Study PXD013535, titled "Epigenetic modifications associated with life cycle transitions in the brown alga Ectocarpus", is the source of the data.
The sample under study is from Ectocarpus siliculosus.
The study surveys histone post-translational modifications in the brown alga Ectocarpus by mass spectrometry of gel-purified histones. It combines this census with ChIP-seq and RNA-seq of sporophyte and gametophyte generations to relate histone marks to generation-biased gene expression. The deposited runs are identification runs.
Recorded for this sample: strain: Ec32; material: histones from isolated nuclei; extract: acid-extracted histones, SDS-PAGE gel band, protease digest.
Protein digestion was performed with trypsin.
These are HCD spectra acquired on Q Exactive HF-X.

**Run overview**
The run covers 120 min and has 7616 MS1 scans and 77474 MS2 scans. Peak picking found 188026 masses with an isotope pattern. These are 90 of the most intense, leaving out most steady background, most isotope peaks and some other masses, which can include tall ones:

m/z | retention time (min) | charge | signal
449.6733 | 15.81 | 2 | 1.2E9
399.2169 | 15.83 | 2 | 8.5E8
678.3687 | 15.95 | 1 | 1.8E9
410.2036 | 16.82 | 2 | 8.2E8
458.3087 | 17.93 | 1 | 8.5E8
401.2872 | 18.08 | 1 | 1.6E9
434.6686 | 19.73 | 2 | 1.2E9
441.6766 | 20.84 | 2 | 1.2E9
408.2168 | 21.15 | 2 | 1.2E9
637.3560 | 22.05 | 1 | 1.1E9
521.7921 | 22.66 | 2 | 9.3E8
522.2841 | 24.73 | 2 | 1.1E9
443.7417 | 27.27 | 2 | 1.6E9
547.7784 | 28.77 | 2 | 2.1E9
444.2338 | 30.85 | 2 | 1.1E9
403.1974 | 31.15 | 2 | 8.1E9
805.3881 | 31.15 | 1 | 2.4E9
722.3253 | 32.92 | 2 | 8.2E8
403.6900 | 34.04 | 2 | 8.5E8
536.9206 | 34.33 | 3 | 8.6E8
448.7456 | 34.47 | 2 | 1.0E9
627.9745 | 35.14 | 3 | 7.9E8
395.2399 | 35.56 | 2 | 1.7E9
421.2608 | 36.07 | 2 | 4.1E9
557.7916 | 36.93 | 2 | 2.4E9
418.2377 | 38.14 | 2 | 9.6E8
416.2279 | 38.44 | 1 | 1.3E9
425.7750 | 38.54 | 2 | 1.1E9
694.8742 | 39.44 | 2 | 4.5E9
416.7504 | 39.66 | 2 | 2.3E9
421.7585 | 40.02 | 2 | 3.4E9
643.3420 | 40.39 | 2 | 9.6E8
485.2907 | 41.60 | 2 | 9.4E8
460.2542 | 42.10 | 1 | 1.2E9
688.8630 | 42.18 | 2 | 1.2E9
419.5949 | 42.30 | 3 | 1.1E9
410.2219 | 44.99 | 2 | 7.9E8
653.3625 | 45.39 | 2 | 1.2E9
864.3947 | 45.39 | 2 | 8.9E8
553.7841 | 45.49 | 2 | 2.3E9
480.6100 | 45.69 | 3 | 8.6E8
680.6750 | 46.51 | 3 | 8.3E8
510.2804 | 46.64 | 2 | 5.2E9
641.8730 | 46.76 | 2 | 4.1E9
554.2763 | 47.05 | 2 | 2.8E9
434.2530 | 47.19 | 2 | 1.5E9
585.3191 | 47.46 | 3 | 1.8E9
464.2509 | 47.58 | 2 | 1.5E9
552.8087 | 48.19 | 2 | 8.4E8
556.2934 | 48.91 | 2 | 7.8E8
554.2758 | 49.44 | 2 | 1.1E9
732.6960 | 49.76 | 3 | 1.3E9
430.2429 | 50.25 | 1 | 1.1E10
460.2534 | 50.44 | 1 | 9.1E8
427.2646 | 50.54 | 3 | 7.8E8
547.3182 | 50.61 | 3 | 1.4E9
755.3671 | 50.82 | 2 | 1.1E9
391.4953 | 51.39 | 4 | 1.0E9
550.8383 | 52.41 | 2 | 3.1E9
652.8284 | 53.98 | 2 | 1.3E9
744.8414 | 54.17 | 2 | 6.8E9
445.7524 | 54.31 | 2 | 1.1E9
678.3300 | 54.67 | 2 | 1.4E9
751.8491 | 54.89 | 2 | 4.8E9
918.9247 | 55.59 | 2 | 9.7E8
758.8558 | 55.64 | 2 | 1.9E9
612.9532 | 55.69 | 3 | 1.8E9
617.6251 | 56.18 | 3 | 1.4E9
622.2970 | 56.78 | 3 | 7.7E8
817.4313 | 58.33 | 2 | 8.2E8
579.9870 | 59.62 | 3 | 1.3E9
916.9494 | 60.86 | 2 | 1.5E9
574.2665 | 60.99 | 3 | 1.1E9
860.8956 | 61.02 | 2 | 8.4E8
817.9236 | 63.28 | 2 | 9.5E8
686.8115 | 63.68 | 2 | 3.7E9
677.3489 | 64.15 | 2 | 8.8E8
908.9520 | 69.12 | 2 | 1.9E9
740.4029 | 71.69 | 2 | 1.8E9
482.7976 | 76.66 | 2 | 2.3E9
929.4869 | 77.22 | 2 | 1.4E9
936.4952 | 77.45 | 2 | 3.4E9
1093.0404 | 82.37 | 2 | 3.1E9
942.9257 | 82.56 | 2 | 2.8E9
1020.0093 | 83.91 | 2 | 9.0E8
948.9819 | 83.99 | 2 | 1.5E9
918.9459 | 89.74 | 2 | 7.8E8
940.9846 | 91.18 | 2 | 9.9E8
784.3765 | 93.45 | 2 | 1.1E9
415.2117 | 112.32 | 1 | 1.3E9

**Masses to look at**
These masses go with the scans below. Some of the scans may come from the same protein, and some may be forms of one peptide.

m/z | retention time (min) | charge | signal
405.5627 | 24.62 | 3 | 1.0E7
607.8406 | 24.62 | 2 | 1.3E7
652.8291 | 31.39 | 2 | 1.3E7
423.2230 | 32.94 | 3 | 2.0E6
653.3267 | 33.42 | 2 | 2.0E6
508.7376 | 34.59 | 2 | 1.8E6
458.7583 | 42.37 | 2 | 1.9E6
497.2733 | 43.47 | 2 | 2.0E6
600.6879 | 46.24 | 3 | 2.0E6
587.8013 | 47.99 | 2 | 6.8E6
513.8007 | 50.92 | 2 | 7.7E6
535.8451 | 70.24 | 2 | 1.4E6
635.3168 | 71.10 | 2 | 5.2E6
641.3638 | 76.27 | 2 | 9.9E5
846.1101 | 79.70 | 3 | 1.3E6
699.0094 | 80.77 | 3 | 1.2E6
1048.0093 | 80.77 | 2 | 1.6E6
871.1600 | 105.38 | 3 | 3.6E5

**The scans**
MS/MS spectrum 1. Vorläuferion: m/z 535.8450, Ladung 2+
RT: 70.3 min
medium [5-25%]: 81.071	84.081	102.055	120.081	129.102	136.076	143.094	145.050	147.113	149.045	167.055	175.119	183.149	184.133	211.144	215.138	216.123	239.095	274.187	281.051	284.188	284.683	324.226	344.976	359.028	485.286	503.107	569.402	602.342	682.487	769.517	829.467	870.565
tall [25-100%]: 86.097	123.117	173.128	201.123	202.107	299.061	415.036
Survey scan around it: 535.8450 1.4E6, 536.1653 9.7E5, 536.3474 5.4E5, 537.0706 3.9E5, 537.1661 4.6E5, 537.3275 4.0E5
What each peak is: y1 +K 147.113 | y5 569.402 | y6 +L 682.487 | y7 +S 769.517 | y8 +T 870.565 | b2 +SL 201.123 | y1-H2O 129.102 | a2 173.128 | internal LPI 324.226 | immonium K-NH3 84.081 | immonium L/I 86.097
Sequences that fit:
1. SLTSLPILVK (99%)

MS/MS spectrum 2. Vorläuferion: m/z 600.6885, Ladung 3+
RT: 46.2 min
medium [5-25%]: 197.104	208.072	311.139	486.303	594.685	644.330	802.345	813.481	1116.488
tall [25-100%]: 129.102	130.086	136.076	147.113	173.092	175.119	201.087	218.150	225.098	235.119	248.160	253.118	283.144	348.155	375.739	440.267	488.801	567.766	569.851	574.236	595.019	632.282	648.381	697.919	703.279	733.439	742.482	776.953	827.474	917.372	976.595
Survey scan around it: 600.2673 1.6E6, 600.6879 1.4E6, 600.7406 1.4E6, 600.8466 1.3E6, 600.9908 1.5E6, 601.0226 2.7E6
What each peak is: y1 +K 147.113 | y2 +T 248.160 | b7^2 375.739 | b12^2 648.381 | b13^2 +V 697.919 | b14^2 +A 733.439 | b15^2 +S 776.953 | b16^2 +T 827.474 | y1-H2O 129.102 | y1-NH3 130.086 | y16-H2O^2 813.481 | precursor-H2O^3 594.685 | precursor-NH3^3 595.019
Sequences that fit:
1. RVPLAGRPLFTSVASTK (90%)

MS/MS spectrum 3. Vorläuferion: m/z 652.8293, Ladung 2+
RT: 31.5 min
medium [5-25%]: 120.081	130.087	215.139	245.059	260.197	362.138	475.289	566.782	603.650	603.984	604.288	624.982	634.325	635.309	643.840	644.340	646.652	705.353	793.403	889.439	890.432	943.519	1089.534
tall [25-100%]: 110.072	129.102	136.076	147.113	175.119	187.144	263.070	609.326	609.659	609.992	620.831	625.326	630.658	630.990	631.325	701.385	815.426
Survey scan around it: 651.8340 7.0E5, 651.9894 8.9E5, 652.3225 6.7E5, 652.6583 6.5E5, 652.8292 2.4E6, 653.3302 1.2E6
What each peak is: y1 +R 175.119 | y6 634.325 | y7 +A 705.353 | y12^2 566.782
Sequences that fit:
1. ATPSSGVAGSSLDR (55%)
2. REIRNMEEAR with an M+1 precursor (5%)

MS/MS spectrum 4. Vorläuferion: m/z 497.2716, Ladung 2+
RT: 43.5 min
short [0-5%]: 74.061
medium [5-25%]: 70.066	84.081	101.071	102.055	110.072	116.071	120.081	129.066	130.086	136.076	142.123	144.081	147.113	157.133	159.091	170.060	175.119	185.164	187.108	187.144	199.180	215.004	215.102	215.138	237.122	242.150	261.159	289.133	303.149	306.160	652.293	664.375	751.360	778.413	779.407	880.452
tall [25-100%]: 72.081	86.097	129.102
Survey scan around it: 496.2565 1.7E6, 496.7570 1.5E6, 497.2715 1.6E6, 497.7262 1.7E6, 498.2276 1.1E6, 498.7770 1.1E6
What each peak is: y1 +R 175.119 | y6 664.375 | y7 +D 779.407 | y8 +T 880.452 | b2 +IT 215.138 | a2 187.144 | immonium V 72.081 | immonium T 74.061 | immonium L/I 86.097 | immonium F 120.081
Sequences that fit:
1. ITDSGVFVR (99%)

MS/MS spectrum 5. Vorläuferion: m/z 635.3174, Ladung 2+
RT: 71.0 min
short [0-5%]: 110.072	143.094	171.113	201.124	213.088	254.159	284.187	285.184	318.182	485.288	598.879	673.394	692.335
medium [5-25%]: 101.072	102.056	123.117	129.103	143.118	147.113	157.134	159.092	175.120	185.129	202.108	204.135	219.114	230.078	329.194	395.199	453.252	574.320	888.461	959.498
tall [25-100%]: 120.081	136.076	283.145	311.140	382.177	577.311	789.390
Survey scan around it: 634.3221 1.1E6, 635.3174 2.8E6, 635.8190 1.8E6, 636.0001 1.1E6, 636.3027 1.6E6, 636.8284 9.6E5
What each peak is: y1 +R 175.120 | y3 +PG 329.194 | y5 +FT 577.311 | y6 +D 692.335 | y7 +P 789.390 | y7^2 395.199 | y8 +V 888.461 | y9 +A 959.498 | b2 +YF 311.140 | b3 +A 382.177 | a2 283.145 | internal AV-CO 143.118 | internal AV 171.113 | internal PD 213.088 | internal FA 219.114 | internal FAV 318.182 | immonium F 120.081 | immonium Y 136.076
Sequences that fit:
1. YFAVPDFTPGR (99%)

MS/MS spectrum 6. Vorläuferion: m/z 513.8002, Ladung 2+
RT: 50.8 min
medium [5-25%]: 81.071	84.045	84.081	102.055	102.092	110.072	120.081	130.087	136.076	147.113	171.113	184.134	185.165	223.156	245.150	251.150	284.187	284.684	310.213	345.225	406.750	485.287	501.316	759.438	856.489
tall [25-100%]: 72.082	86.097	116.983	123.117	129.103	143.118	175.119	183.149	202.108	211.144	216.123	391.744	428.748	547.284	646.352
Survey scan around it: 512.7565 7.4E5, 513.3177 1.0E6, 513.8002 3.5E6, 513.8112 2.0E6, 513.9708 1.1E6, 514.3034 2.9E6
What each peak is: y1 +R 175.119 | y3 +VA 345.225 | y5 +SD 547.284 | y6 +V 646.352 | y7 +L 759.438 | y8 +P 856.489 | y8^2 428.748 | b2 +AV 171.113 | a2 143.118 | internal VPL 310.213 | immonium V 72.082 | immonium L/I 86.097
Sequences that fit:
1. AVPLVSDVAR (99%)

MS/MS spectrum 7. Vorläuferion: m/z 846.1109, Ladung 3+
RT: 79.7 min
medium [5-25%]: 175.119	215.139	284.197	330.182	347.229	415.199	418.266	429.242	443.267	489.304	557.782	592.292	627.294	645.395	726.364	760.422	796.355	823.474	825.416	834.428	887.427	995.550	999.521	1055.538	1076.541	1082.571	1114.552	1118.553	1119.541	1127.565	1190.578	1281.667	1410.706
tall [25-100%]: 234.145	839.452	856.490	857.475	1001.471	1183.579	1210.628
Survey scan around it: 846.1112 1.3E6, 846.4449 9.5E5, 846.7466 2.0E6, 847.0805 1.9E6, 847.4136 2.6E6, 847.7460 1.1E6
What each peak is: y1 +R 175.119 | y6 627.294 | y7 +V 726.364 | y8 +I 839.452 | y11 +SGV 1082.571 | y13 +GA 1210.628 | y14 +A 1281.667 | y15 +E 1410.706 | y18^2 +SAV 834.428 | y23^2 1076.541 | b3 +GIL 284.197 | y18-H2O^2 825.416 | y24-NH3^2 1118.553
Sequences that fit:
1. GILTAQDAVSAVEAGASGVIVSNHGGR (90%)

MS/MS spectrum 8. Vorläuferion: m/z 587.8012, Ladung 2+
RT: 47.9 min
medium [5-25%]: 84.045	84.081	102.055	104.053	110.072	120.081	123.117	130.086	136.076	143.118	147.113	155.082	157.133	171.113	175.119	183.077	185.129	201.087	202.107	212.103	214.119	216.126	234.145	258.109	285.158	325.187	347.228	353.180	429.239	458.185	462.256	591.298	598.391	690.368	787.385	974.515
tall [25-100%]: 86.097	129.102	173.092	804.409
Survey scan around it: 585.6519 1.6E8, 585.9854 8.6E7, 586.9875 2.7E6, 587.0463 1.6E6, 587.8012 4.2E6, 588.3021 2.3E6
What each peak is: y1 +K 147.113 | y2 +S 234.145 | y3 +I 347.228 | y4 +D 462.256 | y5 +E 591.298 | y6 +V 690.368 | y7 +N 804.409 | y9 +GL 974.515 | b2 +EA 201.087 | b3 +G 258.109 | y1-H2O 129.102 | y1-NH3 130.086 | y7-NH3 787.385 | b2-H2O 183.077 | b4-H2O 353.180 | a1 102.055 | a2 173.092 | internal GL-CO 143.118 | internal GL 171.113 | internal NV 214.119 | internal GLN 285.158 | internal NVED 458.185 | immonium E-H2O 84.045 | immonium K-NH3 84.081 | immonium L/I 86.097
Sequences that fit:
1. EAGLNVEDISK (99%)

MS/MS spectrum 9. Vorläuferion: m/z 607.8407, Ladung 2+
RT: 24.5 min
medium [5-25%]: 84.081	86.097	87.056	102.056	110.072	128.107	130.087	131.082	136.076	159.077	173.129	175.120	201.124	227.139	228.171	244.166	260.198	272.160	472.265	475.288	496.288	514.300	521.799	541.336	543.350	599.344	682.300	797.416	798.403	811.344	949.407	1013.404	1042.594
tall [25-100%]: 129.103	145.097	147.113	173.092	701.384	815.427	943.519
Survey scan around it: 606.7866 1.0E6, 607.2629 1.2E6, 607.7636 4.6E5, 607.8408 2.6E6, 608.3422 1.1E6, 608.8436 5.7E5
What each peak is: y1 +R 175.120 | y4 +E[Methyl]VP 514.300 | y7 +TAE 815.427 | b2 +VT 201.124 | b3 +A 272.160 | b7 701.384 | b9 +E[Methyl]V 943.519 | b9^2 472.265 | y4-H2O 496.288 | y7-H2O 797.416 | y7-NH3 798.403 | a2 173.129 | a3 244.166 | immonium K-NH3 84.081 | immonium E 102.056
Sequences that fit:
1. VTAKTAEE[Methyl]VPR (85%)

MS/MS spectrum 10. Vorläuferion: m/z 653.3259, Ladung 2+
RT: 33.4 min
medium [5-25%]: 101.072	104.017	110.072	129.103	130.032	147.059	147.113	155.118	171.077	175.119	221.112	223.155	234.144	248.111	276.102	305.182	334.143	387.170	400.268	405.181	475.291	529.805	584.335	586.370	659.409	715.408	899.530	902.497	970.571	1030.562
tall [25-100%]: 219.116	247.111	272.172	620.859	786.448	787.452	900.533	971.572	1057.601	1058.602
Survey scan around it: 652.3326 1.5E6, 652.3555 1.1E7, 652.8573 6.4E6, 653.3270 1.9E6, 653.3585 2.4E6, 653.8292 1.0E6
What each peak is: y1 +K 147.113 | y2 +S 234.144 | y3 +A 305.182 | y5 +AV 475.291 | y7 +AL 659.409 | y9 +NE 902.497 | y10 +Q 1030.562 | b2 +C[Propionamide]T 276.102 | y1-H2O 129.103 | a1 147.059 | a2 248.111 | immonium Q 101.072
Sequences that fit:
1. C[Propionamide]TQNEALAVASK (40%)

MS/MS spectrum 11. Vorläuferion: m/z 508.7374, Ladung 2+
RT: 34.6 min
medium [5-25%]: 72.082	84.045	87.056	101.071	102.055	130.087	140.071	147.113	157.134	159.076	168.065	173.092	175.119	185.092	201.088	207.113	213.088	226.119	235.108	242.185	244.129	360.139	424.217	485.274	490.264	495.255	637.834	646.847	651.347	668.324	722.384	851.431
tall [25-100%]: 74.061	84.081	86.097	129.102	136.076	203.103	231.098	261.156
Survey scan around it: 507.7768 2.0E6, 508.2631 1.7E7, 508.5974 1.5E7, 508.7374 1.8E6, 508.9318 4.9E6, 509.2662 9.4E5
What each peak is: y1 +K 147.113 | y6 668.324 | y1-H2O 129.102 | y1-NH3 130.087 | a2 87.056 | immonium T 74.061 | immonium E-H2O 84.045 | immonium K-NH3 84.081 | immonium E 102.055 | immonium Y 136.076
Sequences that fit:
1. GGAYESFTGK (60%)
Likely also present: TEEALKEAGVAYNK, charge 3, m/z 508.26; its peaks: b2 231.098 | y2 261.156 | b3 360.139 | y3 424.217 | y4 495.255 | y6 651.347 | y7 722.384 | y8 851.431

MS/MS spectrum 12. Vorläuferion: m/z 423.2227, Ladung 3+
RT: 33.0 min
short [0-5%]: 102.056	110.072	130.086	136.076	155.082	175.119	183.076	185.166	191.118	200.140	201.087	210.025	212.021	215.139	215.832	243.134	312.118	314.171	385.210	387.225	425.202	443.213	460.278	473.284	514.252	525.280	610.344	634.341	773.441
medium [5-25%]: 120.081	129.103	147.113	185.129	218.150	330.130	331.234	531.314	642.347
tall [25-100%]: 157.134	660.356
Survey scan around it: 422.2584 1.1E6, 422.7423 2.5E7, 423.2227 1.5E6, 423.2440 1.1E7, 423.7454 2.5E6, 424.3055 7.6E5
What each peak is: y1 +R 175.119 | y5 473.284 | y6 +H 610.344 | y10^2 525.280 | a2 191.118 | immonium E 102.056 | immonium H 110.072 | immonium F 120.081
Sequences that fit:
1. FAPENVHGAGIR (80%)
Likely also present: ALEAELAK, charge 2, m/z 422.74; its peaks: y1 147.113 | b2 185.129 | y2 218.150 | b3 314.171 | y3 331.234 | b4 385.210 | y4 460.278 | b5 514.252 | y5 531.314 | y6 660.356 | y7 773.441

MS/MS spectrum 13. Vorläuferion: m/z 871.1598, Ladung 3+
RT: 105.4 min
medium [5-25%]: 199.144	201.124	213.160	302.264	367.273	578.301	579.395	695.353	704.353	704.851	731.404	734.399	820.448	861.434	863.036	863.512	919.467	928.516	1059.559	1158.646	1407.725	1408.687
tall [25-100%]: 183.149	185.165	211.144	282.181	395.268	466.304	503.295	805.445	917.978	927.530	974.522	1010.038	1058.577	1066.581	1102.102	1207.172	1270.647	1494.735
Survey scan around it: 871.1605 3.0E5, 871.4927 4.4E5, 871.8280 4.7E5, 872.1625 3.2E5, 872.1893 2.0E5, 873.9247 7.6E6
What each peak is: no assignments
Sequences that fit: not identified

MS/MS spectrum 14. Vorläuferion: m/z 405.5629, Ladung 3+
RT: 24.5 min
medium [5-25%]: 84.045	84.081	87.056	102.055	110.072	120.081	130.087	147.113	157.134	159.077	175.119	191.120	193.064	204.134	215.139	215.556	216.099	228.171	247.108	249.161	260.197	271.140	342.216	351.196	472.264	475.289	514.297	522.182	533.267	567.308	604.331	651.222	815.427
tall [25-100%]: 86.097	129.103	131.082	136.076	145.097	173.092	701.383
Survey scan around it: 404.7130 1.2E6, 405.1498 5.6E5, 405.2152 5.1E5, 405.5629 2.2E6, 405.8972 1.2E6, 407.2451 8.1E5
What each peak is: y1 +R 175.119 | y4 +E[Methyl]VP 514.297 | y7 +TAE 815.427 | b7 701.383 | b7^2 351.196 | b9^2 +E[Methyl]V 472.264 | immonium E-H2O 84.045 | immonium K-NH3 84.081 | immonium E 102.055
Sequences that fit:
1. VTAKTAEE[Methyl]VPR (35%)

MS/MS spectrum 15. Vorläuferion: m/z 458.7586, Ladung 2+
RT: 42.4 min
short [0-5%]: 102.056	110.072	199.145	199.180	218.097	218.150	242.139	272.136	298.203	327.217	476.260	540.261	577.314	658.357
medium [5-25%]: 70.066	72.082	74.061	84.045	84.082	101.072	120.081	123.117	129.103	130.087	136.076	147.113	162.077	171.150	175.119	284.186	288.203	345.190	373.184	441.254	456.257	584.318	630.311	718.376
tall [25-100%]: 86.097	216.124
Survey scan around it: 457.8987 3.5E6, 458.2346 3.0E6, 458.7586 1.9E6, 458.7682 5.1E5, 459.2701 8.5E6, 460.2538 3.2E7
What each peak is: y1 +R 175.119 | y2 +L 288.203 | y6 718.376 | b2 +VV 199.145 | a2 171.150 | immonium V 72.082 | immonium L/I 86.097
Sequences that fit:
1. VVSDIDLR (90%)

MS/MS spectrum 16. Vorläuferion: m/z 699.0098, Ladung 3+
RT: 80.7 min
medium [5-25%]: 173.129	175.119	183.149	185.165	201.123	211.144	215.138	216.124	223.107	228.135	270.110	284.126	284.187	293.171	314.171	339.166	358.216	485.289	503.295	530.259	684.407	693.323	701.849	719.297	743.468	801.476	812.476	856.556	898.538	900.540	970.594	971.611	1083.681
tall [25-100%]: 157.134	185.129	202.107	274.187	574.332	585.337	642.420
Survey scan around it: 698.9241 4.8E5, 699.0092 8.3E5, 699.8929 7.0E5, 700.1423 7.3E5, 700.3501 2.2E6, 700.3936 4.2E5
What each peak is: y1 +R 175.119 | y2 +V 274.187 | y5 +PVD 585.337 | y5^2 293.171 | y6 +V 684.407 | y7 +Q 812.476 | y13^2 701.849 | b3 +GDP 270.110 | b5 +LF 530.259 | b6 +Y 693.323 | internal PAD 284.126 | internal VDV 314.171
Sequences that fit:
1. GDPLFYPADGSYQVPVDVR (90%)

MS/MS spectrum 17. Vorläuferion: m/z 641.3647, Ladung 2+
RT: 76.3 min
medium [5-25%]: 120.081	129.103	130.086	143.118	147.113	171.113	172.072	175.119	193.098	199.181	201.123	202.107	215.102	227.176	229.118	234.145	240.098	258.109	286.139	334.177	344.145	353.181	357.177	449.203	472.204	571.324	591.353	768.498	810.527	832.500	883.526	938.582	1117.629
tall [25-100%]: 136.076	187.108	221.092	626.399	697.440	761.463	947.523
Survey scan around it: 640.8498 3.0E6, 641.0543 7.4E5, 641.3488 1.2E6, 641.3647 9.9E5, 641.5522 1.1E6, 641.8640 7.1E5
What each peak is: y1 +R 175.119 | y6 626.399 | y7 +A 697.440 | y8 +L 810.527 | y9 +Q 938.582 | b2 +DV 215.102 | b3 +E 344.145 | b4 +Q 472.204 | a2 187.108 | internal VEQ 357.177
Sequences that fit:
1. DVEQLAPALLGR (99%)
Likely also present: YGLDAGLAM[Oxidation]IIK, charge 2, m/z 640.85; its peaks: y1 147.113 | b2 221.092 | b3 334.177 | b4 449.203 | y5 591.353 | y7 761.463 | y8 832.500 | y9 947.523 | y11 1117.629

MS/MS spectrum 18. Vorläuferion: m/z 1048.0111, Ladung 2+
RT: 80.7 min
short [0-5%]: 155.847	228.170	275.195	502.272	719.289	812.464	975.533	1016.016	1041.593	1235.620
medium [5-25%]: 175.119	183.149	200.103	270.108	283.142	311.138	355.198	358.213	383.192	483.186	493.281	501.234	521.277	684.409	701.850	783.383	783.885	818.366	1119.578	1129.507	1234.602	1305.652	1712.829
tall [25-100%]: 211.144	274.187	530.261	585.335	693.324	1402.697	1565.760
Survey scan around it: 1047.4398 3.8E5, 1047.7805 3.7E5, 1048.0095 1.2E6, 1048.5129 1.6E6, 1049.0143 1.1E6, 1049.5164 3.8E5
Same neutral mass as scan 16, in a different charge state and at about the same time. The peaks in common include that scan's b5, b6, y1, y2, y5, y6, y7 and y13^2.
What each peak is: y1 +R 175.119 | y2 +V 274.187 | y5 +PVD 585.335 | y6 +V 684.409 | y7 +Q 812.464 | y8 +Y 975.533 | y10 +GS 1119.578 | y11 +D 1234.602 | y12 +A 1305.652 | y13 +P 1402.697 | y13^2 701.850 | y14 +Y 1565.760 | y14^2 783.383 | y15 +F 1712.829 | b3 +GDP 270.108 | b4 +L 383.192 | b5 +F 530.261 | b6 +Y 693.324 | a4 355.198 | internal PL-CO 183.149 | internal PL 211.144 | internal FY-CO 283.142 | internal FY 311.138 | internal PLF 358.213 | internal PLFY 521.277 | y14^2 13C 783.885
Sequences that fit:
1. GDPLFYPADGSYQVPVDVR (99%)

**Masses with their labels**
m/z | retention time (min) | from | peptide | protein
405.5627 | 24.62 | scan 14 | VTAKTAEE[Methyl]VPR (only a guess) | CYRIA/CYRIB Rac1 binding domain-containing protein (D7G5C5), if the peptide is right
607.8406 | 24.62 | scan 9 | VTAKTAEE[Methyl]VPR | CYRIA/CYRIB Rac1 binding domain-containing protein (D7G5C5)
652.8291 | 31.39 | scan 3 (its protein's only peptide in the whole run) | ATPSSGVAGSSLDR (uncertain) | Uncharacterized protein (D7FXE7), if the peptide is right (rests on one peptide)
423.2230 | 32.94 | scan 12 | FAPENVHGAGIR (uncertain) | Cytochrome b5 heme-binding domain-containing protein (D7FSS5), if the peptide is right
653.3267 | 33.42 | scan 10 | C[Propionamide]TQNEALAVASK (only a guess) | PKS, if the peptide is right
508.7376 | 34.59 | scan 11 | GGAYESFTGK (uncertain) | Cytochrome b5 heme-binding domain-containing protein (D7FSS5), if the peptide is right
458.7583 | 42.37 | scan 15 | VVSDIDLR | GOX
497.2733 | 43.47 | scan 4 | ITDSGVFVR | CYRIA/CYRIB Rac1 binding domain-containing protein (D7G5C5)
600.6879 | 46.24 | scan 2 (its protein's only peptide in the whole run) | RVPLAGRPLFTSVASTK | PPM-type phosphatase domain-containing protein (D8LTV6) (rests on one peptide)
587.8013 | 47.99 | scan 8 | EAGLNVEDISK | PKS
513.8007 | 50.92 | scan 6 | AVPLVSDVAR | PKS
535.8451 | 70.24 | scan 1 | SLTSLPILVK | GOX
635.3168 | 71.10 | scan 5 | YFAVPDFTPGR | PKS
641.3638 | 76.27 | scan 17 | DVEQLAPALLGR | CYRIA/CYRIB Rac1 binding domain-containing protein (D7G5C5)
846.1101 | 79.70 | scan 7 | GILTAQDAVSAVEAGASGVIVSNHGGR | GOX
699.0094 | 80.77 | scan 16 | GDPLFYPADGSYQVPVDVR | PKS
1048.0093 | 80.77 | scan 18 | GDPLFYPADGSYQVPVDVR | PKS
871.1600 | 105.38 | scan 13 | unknown | -

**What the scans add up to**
- Scans 1, 7 and 15: 3 peptides of Glycolate Oxidase (2-Hydroxyacid Oxidase) (GOX, D8LSB4). These scans cover residues 66-73 and 233-269 of its 386 residues.
- Scans 4, 9 and 17: 3 peptides of CYRIA/CYRIB Rac1 binding domain-containing protein (Esi_0063_0124, D7G5C5). These scans cover residues 114-125, 215-225 and 269-277 of its 327 residues. Scan 14 may belong here too.
- Scans 5, 6, 8, 16 and 18: 4 peptides of Polyketide Synthase III (PKS, D8LJ35). These scans cover residues 92-102, 106-124, 132-141 and 146-156 of its 414 residues. Scan 10 may belong here too.